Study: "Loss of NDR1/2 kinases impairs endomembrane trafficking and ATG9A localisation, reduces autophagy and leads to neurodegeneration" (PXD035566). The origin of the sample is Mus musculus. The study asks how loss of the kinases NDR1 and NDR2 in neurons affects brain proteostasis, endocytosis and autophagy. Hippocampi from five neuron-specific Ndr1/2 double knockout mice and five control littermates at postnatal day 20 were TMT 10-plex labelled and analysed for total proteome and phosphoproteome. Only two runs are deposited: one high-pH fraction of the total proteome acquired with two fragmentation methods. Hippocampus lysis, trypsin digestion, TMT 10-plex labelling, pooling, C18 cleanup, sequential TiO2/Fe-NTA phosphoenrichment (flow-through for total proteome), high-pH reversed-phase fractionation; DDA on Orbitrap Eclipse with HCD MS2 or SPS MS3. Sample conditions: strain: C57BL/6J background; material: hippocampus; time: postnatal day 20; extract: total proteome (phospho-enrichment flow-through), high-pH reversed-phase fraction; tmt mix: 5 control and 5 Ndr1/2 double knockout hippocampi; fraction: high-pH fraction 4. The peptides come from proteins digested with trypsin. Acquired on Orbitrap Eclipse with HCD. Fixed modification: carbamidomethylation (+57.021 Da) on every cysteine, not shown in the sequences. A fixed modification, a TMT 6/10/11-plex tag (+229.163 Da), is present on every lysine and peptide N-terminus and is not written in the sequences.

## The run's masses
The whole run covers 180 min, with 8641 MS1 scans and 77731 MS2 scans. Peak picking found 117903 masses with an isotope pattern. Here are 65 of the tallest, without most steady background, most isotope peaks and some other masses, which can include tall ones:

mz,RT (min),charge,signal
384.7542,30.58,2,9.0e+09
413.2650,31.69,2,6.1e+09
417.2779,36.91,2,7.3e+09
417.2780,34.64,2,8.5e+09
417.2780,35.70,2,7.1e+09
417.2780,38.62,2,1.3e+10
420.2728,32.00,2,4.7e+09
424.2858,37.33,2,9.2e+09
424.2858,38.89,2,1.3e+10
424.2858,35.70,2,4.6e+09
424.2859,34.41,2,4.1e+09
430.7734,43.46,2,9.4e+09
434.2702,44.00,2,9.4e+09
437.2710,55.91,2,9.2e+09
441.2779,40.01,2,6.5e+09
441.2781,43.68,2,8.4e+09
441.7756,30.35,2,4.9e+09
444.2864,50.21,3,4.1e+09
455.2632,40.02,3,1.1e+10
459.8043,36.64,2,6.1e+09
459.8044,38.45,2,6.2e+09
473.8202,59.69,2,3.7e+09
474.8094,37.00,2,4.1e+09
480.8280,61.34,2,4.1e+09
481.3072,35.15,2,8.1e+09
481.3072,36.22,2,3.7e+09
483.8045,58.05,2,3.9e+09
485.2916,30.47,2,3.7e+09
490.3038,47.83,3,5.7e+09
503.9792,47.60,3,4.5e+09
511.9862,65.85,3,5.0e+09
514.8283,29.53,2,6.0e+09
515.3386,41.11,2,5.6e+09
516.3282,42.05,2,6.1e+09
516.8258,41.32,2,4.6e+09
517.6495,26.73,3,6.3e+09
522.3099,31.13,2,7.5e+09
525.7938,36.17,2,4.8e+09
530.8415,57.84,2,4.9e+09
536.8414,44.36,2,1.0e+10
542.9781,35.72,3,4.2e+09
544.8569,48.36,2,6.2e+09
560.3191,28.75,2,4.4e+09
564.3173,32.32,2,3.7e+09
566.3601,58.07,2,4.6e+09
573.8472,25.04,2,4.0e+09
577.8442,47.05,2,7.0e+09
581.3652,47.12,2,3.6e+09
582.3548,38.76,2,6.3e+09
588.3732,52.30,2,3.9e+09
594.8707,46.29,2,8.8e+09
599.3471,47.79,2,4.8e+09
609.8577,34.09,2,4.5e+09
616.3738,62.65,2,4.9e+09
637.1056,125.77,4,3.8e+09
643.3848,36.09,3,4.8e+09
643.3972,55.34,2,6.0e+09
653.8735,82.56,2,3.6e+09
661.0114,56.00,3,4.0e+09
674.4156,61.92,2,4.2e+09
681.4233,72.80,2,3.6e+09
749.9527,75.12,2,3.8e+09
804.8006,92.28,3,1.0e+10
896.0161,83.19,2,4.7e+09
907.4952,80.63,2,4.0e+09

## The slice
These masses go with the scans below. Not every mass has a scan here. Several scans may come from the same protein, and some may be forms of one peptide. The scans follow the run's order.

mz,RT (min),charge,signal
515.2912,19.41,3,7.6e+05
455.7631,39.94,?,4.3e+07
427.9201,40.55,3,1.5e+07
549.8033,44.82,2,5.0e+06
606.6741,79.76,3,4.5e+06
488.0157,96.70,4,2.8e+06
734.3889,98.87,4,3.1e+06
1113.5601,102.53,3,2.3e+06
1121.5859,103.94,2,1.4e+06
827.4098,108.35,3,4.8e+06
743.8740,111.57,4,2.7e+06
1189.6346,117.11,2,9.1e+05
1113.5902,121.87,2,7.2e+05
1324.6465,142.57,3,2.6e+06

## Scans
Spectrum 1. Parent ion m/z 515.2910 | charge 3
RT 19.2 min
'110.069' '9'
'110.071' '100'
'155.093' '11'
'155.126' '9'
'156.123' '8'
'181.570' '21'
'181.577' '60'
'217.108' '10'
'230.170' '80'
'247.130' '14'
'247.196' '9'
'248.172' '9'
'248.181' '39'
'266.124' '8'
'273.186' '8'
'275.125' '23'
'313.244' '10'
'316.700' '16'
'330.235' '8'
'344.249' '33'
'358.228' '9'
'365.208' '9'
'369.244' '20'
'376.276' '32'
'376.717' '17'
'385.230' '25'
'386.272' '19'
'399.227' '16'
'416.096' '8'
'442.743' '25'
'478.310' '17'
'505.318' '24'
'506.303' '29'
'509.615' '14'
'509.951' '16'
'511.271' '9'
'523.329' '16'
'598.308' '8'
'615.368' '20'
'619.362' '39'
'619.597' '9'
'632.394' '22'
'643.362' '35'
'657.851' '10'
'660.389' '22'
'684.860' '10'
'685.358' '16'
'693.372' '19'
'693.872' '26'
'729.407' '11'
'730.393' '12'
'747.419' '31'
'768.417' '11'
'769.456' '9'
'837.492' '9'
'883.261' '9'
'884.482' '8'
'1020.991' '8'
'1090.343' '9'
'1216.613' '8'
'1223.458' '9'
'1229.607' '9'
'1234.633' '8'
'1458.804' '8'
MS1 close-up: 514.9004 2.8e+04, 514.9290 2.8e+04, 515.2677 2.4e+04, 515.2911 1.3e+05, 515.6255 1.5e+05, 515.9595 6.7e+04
Assignment: RHHHQNEK
Probability correct: 99%
Source protein: Sodium bicarbonate cotransporter 3 (Slc4a7, Q8BTY2)
Assigned peaks: 376.276 y_1, 505.318 y_2, 619.362 y_3, 747.419 y_4, 884.482 y_5, 442.743 y_5(2+), 511.271 y_6(2+), 386.272 b_1, 523.329 b_2, 660.389 b_3, 399.227 b_4(2+), 729.407 y_4-H2O, 730.393 y_4-NH3, 365.208 y_4-H2O(2+), 506.303 b_2-NH3, 643.362 b_3-NH3, 632.394 a_3, 509.615 p-NH3(3+), 110.071 imm H, 230.170 tag ion, 509.951 p-NH3(3+)+i

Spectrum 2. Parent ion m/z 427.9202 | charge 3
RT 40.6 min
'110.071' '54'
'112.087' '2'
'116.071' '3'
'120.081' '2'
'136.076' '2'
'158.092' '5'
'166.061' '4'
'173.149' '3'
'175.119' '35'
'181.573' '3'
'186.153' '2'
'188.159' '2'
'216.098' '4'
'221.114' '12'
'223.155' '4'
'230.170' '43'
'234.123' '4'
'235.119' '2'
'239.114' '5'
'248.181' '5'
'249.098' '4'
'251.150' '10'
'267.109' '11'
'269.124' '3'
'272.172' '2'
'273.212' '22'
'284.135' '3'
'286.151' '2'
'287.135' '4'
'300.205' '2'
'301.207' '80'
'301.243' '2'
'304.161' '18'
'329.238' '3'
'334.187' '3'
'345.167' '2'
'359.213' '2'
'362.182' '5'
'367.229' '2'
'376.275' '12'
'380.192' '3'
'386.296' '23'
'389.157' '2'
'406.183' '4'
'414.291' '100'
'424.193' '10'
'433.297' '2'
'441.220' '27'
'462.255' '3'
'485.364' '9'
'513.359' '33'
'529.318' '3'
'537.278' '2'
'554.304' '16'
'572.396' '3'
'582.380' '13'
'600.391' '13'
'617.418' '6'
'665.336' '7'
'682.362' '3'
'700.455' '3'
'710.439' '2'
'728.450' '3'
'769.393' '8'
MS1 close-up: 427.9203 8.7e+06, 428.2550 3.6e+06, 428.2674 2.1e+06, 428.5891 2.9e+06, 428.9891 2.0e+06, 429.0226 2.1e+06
Assignment: ALVSQLHER
Probability correct: 99%
Source protein: Methylcrotonoyl-CoA carboxylase beta chain, mitochondrial (Mccc2, Q3ULD5)
Assigned peaks: 175.119 y_1, 304.161 y_2, 441.220 y_3, 221.114 y_3(2+), 554.304 y_4, 682.362 y_5, 769.393 y_6, 301.207 b_1, 414.291 b_2, 513.359 b_3, 600.391 b_4, 728.450 b_5, 158.092 y_1-NH3, 286.151 y_2-H2O, 287.135 y_2-NH3, 424.193 y_3-NH3, 537.278 y_4-NH3, 665.336 y_5-NH3, 582.380 b_4-H2O, 710.439 b_5-H2O, 273.212 a_1, 386.296 a_2, 485.364 a_3, 572.396 a_4, 700.455 a_5, 216.098 internal-SQ, 223.155 internal-LH-CO, 239.114 internal-HE-CO, 249.098 internal-HE-H2O, 251.150 internal-LH, 267.109 internal-HE, 362.182 internal-LHE-H2O, 380.192 internal-LHE, 110.071 imm H, 112.087 imm R-NH3, 230.170 tag ion

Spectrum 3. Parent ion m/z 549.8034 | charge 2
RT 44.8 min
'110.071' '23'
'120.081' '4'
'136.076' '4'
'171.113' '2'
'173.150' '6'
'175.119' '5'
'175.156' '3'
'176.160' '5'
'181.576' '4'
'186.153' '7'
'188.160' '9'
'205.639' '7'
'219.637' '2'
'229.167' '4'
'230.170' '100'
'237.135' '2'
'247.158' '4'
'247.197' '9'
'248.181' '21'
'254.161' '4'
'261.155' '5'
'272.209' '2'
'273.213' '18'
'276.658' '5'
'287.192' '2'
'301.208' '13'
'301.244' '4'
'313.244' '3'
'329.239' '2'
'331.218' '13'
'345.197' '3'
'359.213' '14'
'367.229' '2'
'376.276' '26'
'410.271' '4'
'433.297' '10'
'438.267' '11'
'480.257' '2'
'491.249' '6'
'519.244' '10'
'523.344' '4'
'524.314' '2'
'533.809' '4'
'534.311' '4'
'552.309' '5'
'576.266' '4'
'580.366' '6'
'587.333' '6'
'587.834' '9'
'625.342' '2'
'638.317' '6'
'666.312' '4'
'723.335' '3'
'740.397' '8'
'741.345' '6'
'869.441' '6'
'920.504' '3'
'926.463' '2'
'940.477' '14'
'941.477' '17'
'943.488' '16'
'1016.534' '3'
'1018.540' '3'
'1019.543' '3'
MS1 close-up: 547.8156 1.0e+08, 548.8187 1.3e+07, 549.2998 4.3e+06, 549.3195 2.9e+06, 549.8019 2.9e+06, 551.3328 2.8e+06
Assignment: not identified

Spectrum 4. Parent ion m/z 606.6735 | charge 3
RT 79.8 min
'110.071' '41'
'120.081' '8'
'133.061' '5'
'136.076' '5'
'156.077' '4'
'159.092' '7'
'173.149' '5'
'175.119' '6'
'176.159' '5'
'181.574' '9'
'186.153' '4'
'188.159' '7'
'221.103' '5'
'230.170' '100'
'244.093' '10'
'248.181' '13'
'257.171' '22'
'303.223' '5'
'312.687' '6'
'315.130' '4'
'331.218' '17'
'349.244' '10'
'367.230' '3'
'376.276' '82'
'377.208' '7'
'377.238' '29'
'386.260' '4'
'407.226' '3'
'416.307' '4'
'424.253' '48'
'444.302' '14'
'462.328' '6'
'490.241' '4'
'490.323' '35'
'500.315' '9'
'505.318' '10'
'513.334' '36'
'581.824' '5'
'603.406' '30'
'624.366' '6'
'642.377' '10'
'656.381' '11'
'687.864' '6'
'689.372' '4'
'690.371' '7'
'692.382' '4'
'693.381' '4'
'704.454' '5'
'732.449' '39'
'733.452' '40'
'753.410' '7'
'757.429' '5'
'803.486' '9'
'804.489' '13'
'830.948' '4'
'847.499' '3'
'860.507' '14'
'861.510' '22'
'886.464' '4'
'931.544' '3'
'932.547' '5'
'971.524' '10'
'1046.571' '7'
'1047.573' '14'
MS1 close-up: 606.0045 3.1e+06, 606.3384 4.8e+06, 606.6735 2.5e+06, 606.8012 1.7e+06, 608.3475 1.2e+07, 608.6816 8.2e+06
Assignment: TLPDTVDWREK
Probability correct: 95%
Source protein: Cathepsin S (Ctss, O70370)
Assigned peaks: 376.276 y_1, 505.318 y_2, 847.499 y_4, 424.253 y_4(2+), 581.824 y_7(2+), 687.864 y_9(2+), 331.218 b_1, 444.302 b_2, 656.381 b_4, 757.429 b_5, 971.524 b_7, 303.223 a_1, 416.307 a_2, 159.092 imm W, 230.170 tag ion
Looks chimeric with: FLLEAGADQEHK, 3+, precursor 606.00. Ions: 490.323 b_2, 513.334 y_2, 603.406 b_3, 642.377 y_3, 732.449 b_4, 803.486 b_5, 860.507 b_6, 931.544 b_7, 1046.571 b_8

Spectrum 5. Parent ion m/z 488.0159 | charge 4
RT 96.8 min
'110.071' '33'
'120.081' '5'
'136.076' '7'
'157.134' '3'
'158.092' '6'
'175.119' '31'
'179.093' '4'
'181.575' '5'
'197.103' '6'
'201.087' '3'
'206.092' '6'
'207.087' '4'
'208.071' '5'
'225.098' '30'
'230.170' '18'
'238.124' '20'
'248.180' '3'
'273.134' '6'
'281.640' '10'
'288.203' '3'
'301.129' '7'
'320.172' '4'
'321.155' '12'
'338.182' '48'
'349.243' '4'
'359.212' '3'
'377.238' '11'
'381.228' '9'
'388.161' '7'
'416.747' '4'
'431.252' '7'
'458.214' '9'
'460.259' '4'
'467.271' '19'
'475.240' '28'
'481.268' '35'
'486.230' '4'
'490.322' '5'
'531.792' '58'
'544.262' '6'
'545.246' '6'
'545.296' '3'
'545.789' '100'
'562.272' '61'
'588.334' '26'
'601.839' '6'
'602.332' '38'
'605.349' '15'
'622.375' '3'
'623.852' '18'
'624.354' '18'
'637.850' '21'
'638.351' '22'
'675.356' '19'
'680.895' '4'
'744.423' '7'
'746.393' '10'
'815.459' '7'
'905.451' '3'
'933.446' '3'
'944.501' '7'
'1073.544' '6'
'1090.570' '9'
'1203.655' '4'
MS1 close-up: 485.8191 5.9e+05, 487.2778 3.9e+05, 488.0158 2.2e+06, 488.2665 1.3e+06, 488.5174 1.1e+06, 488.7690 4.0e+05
Assignment: FLDRAEELALSHYR
Probability correct: 99%
Source protein: Spermatogenesis-defective protein 39 homolog (Vipas39, Q8BGQ1)
Assigned peaks: 175.119 y_1, 338.182 y_2, 475.240 y_3, 238.124 y_3(2+), 562.272 y_4, 281.640 y_4(2+), 675.356 y_5, 746.393 y_6, 377.238 b_1, 490.322 b_2, 605.349 b_3, 381.228 b_4(2+), 416.747 b_5(2+), 481.268 b_6(2+), 1090.570 b_7, 545.789 b_7(2+), 1203.655 b_8, 602.332 b_8(2+), 637.850 b_9(2+), 158.092 y_1-NH3, 320.172 y_2-H2O, 321.155 y_2-NH3, 458.214 y_3-NH3, 544.262 y_4-H2O, 545.246 y_4-NH3, 744.423 b_4-NH3, 815.459 b_5-NH3, 944.501 b_6-NH3, 1073.544 b_7-NH3, 349.243 a_1, 197.103 internal-SH-CO, 201.087 internal-AE, 207.087 internal-SH-H2O, 225.098 internal-SH, 273.134 internal-HY-CO, 301.129 internal-HY, 388.161 internal-SHY, 486.230 internal-RAEE, 110.071 imm H, 120.081 imm F, 136.076 imm Y, 230.170 tag ion, 638.351 b_9(2+)+i

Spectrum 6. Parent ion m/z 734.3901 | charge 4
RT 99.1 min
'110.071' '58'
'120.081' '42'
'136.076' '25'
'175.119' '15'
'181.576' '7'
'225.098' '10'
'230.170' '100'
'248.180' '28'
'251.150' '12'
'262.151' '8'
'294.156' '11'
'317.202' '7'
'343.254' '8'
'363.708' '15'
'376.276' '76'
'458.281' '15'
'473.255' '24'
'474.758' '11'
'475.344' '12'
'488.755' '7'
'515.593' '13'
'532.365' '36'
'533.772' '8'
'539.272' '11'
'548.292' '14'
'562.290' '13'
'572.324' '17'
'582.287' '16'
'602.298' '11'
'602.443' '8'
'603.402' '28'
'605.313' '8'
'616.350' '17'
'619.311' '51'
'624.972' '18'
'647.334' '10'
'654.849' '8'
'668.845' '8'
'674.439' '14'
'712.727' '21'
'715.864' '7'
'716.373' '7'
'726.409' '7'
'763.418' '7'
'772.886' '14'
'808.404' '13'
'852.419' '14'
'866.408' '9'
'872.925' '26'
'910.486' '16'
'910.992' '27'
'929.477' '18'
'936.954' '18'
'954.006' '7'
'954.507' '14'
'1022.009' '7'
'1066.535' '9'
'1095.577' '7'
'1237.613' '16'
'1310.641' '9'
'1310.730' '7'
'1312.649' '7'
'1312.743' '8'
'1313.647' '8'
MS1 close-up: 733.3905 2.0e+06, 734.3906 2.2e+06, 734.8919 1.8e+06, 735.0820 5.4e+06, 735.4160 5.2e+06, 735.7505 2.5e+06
Assignment: NEVLEDHVQHNAEQLGAFAAGVK
Probability correct: 99%
Source protein: Conserved oligomeric Golgi complex subunit 3 (Cog3, Q8CI04)
Assigned peaks: 376.276 y_1, 475.344 y_2, 532.365 y_3, 603.402 y_4, 674.439 y_5, 473.255 b_2, 572.324 b_3, 929.477 b_6, 1066.535 b_7, 533.772 b_7(2+), 647.334 b_9(2+), 715.864 b_10(2+), 772.886 b_11(2+), 515.593 b_11(3+), 808.404 b_12(2+), 539.272 b_12(3+), 872.925 b_13(2+), 582.287 b_13(3+), 936.954 b_14(2+), 624.972 b_14(3+), 1022.009 b_16(2+), 110.071 imm H, 120.081 imm F, 230.170 tag ion

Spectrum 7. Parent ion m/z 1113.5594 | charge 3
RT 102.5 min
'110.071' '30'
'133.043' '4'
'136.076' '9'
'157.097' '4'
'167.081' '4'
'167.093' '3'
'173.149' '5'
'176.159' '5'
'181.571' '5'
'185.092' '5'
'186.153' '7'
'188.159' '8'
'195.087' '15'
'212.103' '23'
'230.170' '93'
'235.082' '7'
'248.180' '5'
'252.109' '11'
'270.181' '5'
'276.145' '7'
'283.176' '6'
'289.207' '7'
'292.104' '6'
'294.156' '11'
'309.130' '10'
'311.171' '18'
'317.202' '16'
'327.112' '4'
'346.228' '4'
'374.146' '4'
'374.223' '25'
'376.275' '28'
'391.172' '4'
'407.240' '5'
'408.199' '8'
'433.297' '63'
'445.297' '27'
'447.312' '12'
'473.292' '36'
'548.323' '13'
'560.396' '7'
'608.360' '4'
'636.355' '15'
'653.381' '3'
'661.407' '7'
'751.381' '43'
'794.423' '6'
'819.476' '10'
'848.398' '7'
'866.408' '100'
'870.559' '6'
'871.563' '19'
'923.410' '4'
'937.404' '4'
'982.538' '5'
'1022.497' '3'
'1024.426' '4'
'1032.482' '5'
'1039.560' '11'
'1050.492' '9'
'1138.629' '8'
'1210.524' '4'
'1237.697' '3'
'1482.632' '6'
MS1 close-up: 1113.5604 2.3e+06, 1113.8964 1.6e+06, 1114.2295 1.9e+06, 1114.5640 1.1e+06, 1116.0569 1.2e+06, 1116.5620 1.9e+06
Assignment: SGVYDDPSCTGNVNHGVLVVGYGTLDGK
Probability correct: 99%
Source protein: Cathepsin S (Ctss, O70370)
Assigned peaks: 376.275 y_1, 433.297 y_2, 548.323 y_3, 661.407 y_4, 819.476 y_6, 982.538 y_7, 1039.560 y_8, 1138.629 y_9, 1237.697 y_10, 317.202 b_1, 374.223 b_2, 473.292 b_3, 636.355 b_4, 751.381 b_5, 866.408 b_6, 1050.492 b_8, 1210.524 b_9, 1482.632 b_12, 848.398 b_6-H2O, 1032.482 b_8-H2O, 289.207 a_1, 346.228 a_2, 445.297 a_3, 608.360 a_4, 1022.497 a_8, 157.097 internal-GV, 167.081 internal-PS-H2O, 167.093 internal-HG-CO, 185.092 internal-PS, 195.087 internal-HG, 252.109 internal-NH, 270.181 internal-GVL, 294.156 internal-HGV, 309.130 internal-NHG, 407.240 internal-HGVL, 408.199 internal-VNHG, 110.071 imm H, 133.043 imm C(cam), 136.076 imm Y, 230.170 tag ion

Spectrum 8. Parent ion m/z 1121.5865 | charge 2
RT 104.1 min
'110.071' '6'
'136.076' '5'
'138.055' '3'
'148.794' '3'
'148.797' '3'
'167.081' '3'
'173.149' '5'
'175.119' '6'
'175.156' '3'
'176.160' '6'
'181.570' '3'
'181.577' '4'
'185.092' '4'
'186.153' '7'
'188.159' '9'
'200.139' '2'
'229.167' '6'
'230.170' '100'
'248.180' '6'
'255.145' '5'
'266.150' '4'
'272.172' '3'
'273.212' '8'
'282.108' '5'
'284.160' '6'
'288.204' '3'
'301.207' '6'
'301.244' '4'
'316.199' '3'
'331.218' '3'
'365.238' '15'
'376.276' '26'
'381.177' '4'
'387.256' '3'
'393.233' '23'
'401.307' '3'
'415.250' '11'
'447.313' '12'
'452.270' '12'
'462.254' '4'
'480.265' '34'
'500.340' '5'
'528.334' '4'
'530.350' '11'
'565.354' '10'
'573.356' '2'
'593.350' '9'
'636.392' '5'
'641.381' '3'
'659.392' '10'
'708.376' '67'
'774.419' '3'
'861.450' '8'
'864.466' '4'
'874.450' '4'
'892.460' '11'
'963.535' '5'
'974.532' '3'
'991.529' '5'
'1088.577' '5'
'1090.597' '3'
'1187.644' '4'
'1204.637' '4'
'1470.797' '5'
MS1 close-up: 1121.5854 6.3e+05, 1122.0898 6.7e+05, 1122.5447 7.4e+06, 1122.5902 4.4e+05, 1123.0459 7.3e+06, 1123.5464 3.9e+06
Assignment: YSIDPSVVNISDEM(ox)AK
Probability correct: 99%
Source protein: Sodium bicarbonate cotransporter 3 (Slc4a7, Q8BTY2)
Assigned peaks: 376.276 y_1, 447.313 y_2, 393.233 b_1, 480.265 b_2, 593.350 b_3, 708.376 b_4, 892.460 b_6, 991.529 b_7, 1090.597 b_8, 1204.637 b_9, 530.350 y_3-CH4SO, 659.392 y_4-CH4SO, 774.419 y_5-CH4SO, 861.450 y_6-CH4SO, 974.532 y_7-CH4SO, 1088.577 y_8-CH4SO, 1187.644 y_9-CH4SO, 1470.797 y_12-CH4SO, 462.254 b_2-H2O, 874.450 b_6-H2O, 365.238 a_1, 452.270 a_2, 565.354 a_3, 864.466 a_6, 963.535 a_7, 167.081 internal-PS-H2O, 185.092 internal-PS, 266.150 internal-PSV-H2O, 284.160 internal-PSV, 136.076 imm Y, 230.170 tag ion

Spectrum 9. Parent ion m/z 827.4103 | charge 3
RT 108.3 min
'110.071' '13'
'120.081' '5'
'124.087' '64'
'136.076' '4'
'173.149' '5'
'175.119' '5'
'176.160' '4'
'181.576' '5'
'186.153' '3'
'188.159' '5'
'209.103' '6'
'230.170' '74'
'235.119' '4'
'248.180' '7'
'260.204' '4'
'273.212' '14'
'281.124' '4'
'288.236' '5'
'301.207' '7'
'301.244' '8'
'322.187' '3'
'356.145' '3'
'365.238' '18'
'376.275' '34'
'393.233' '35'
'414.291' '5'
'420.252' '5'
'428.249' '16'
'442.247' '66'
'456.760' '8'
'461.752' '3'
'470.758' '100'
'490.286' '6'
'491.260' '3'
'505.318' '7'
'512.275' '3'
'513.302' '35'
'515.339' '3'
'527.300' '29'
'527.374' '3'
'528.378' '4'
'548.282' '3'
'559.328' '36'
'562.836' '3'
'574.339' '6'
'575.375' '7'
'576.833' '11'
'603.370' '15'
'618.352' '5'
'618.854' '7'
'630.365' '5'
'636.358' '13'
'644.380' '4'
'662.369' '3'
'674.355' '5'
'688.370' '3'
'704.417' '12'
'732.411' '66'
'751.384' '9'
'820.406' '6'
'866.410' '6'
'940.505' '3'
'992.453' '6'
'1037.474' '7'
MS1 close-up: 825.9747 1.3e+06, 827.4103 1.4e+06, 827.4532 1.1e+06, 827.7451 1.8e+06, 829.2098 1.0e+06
Assignment: no peptide assigned

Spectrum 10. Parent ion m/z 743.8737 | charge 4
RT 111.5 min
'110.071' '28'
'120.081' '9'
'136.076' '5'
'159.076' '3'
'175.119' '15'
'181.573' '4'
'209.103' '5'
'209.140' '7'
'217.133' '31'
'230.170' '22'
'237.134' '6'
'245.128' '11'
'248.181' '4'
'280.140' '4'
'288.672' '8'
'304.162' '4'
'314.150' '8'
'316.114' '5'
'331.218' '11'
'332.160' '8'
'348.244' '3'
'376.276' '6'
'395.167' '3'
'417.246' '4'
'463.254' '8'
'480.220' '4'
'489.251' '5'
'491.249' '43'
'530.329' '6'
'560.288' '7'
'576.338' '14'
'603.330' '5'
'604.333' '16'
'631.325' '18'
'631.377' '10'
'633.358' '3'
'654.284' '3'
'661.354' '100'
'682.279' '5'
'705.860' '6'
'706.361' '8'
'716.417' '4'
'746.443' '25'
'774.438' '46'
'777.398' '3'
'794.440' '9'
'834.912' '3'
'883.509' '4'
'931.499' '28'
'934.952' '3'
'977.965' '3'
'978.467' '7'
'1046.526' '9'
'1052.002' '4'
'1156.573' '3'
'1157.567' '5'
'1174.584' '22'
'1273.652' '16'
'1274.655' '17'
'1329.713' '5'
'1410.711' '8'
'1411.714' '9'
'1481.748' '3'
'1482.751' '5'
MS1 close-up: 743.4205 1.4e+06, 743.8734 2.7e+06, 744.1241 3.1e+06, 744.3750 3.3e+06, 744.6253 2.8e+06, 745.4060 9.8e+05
Assignment: TCIGLPFSAEDAAHVQDHYTLLER
Probability correct: 99%
Source protein: Spermatogenesis-defective protein 39 homolog (Vipas39, Q8BGQ1)
Assigned peaks: 175.119 y_1, 304.162 y_2, 417.246 y_3, 530.329 y_4, 631.377 y_5, 794.440 y_6, 931.499 y_7, 1046.526 y_8, 1174.584 y_9, 1273.652 y_10, 1410.711 y_11, 705.860 y_11(2+), 1481.748 y_12, 977.965 y_17(2+), 1156.573 y_20(2+), 331.218 b_1, 491.249 b_2, 604.333 b_3, 661.354 b_4, 774.438 b_5, 1157.567 y_9-NH3, 463.254 a_2, 576.338 a_3, 633.358 a_4, 746.443 a_5, 159.076 internal-SA, 209.103 internal-AH, 209.140 internal-HV-CO, 217.133 internal-PF-CO, 237.134 internal-HV, 245.128 internal-PF, 280.140 internal-AAH, 314.150 internal-PFS-H2O, 316.114 internal-AED, 332.160 internal-PFS, 395.167 internal-DAAH, 480.220 internal-HVQD, 110.071 imm H, 120.081 imm F, 136.076 imm Y, 230.170 tag ion, 706.361 y_11(2+)+i, 978.467 y_17(2+)+i, 1274.655 y_10+i, 1411.714 y_11+i, 1482.751 y_12+i

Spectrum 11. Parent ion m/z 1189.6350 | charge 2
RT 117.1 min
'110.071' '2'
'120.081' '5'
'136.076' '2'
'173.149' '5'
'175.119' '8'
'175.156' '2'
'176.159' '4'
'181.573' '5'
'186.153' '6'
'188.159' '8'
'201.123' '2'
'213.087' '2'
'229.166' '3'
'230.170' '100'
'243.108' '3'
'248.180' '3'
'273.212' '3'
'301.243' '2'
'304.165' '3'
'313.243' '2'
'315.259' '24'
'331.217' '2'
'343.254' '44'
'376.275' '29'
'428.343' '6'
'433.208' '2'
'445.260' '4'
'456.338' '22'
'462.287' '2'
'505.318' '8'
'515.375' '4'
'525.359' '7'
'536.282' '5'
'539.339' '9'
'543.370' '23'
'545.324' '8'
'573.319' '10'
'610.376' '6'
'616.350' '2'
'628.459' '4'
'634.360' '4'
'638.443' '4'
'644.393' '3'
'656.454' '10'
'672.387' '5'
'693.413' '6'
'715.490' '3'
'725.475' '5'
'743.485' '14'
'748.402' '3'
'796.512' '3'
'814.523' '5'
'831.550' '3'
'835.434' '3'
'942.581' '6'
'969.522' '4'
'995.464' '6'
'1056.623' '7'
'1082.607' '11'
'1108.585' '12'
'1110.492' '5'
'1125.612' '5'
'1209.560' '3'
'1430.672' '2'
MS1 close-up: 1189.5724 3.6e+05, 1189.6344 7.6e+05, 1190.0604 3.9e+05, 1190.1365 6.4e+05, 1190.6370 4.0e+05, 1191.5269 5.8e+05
Assignment: LISLSAQNLVDCSNEEK
Probability correct: 99%
Source protein: Cathepsin S (Ctss, O70370)
Assigned peaks: 376.275 y_1, 505.318 y_2, 634.360 y_3, 748.402 y_4, 835.434 y_5, 995.464 y_6, 1110.492 y_7, 1209.560 y_8, 343.254 b_1, 456.338 b_2, 543.370 b_3, 656.454 b_4, 743.485 b_5, 814.523 b_6, 942.581 b_7, 1056.623 b_8, 616.350 y_3-H2O, 525.359 b_3-H2O, 638.443 b_4-H2O, 725.475 b_5-H2O, 796.512 b_6-H2O, 315.259 a_1, 428.343 a_2, 515.375 a_3, 628.459 a_4, 715.490 a_5, 201.123 internal-IS, 243.108 internal-QN, 230.170 tag ion

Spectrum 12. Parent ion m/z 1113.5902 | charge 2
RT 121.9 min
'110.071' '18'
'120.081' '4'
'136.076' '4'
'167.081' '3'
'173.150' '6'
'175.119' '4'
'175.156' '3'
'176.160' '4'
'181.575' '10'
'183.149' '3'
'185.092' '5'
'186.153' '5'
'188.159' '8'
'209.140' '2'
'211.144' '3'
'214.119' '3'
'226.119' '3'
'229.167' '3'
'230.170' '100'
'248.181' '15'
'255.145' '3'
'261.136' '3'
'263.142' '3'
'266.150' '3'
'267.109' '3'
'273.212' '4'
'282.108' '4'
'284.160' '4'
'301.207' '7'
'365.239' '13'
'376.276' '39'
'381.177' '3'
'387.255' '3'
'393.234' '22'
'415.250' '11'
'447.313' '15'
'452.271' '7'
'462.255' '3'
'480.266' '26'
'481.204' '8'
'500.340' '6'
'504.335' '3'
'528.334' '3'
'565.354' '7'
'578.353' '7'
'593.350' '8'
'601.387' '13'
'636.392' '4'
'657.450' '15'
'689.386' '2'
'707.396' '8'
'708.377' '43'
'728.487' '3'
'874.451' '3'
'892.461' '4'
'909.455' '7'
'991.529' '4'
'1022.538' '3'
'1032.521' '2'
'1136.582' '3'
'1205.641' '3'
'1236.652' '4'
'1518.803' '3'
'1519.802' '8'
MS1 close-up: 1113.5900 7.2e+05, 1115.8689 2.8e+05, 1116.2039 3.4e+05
Compared with scan 8, the neutral mass is about 15.99 Da lighter. The peaks in common include that scan's b_1, b_2, b_3, b_4, b_6, b_7, y_1 and y_2.
Assignment: YSIDPSVVNISDEMAK
Probability correct: 99%
Source protein: Sodium bicarbonate cotransporter 3 (Slc4a7, Q8BTY2)
Assigned peaks: 376.276 y_1, 447.313 y_2, 578.353 y_3, 707.396 y_4, 909.455 y_6, 1022.538 y_7, 1136.582 y_8, 1518.803 y_12, 393.234 b_1, 480.266 b_2, 593.350 b_3, 708.377 b_4, 892.461 b_6, 991.529 b_7, 689.386 y_4-H2O, 462.255 b_2-H2O, 874.451 b_6-H2O, 365.239 a_1, 452.271 a_2, 565.354 a_3, 167.081 internal-PS-H2O, 185.092 internal-PS, 214.119 internal-VN, 266.150 internal-PSV-H2O, 284.160 internal-PSV, 136.076 imm Y, 230.170 tag ion

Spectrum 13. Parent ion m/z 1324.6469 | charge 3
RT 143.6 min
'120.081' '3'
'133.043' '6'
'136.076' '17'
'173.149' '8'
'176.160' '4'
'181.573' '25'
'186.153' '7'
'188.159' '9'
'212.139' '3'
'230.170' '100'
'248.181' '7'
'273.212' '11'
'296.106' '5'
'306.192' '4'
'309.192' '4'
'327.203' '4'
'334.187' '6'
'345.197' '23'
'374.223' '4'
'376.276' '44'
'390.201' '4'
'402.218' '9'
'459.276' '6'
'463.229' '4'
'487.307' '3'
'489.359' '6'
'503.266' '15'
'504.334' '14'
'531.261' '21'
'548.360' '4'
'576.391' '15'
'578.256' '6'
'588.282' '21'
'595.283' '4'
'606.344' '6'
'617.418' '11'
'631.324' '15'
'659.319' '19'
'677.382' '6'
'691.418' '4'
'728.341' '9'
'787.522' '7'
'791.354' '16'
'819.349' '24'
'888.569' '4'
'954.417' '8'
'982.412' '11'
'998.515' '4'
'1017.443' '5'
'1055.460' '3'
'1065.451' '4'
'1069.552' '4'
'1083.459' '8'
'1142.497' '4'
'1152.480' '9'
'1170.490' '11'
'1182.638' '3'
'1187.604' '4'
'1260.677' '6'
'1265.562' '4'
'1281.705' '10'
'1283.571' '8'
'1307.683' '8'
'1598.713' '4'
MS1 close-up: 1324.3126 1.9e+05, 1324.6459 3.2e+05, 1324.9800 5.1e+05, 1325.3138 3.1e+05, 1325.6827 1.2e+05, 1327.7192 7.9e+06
Assignment: unknown
Part of the spectrum fits: DGEGACYTSLISDVCYPPREDSAYFTGILQK, 3+, precursor 1324.31. Ions: 376.276 y_1, 402.218 b_2, 504.334 y_2, 531.261 b_3, 588.282 b_4, 617.418 y_3, 659.319 b_5, 787.522 y_5, 819.349 b_6, 888.569 y_6, 982.412 b_7, 1083.459 b_8, 1170.490 b_9, 1283.571 b_10, 1598.713 b_13

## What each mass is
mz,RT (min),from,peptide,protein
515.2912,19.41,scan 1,RHHHQNEK,Slc4a7
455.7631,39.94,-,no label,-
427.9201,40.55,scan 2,ALVSQLHER,Mccc2
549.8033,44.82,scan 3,no label,-
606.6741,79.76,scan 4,TLPDTVDWREK,Ctss
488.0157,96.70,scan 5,FLDRAEELALSHYR,Vipas39
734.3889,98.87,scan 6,NEVLEDHVQHNAEQLGAFAAGVK,Cog3
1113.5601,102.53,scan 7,SGVYDDPSCTGNVNHGVLVVGYGTLDGK,Ctss
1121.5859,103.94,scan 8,YSIDPSVVNISDEM(ox)AK,Slc4a7
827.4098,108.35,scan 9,no label,-
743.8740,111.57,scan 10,TCIGLPFSAEDAAHVQDHYTLLER,Vipas39
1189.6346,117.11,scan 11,LISLSAQNLVDCSNEEK,Ctss
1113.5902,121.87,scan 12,YSIDPSVVNISDEMAK,Slc4a7
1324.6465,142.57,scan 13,no label,-

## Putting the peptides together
- Scans 1, 8 and 12: 2 peptides of Sodium bicarbonate cotransporter 3 (Slc4a7, Q8BTY2). These scans cover residues 220-227 and 971-986 of its 1034 residues.
- Scans 4, 7 and 11: 3 peptides of Cathepsin S (Ctss, O70370). These scans cover residues 122-132, 167-183 and 273-300 of its 340 residues.
- Scans 5 and 10: 2 peptides of Spermatogenesis-defective protein 39 homolog (Vipas39, Q8BGQ1). These scans cover residues 244-257 and 274-297 of its 491 residues.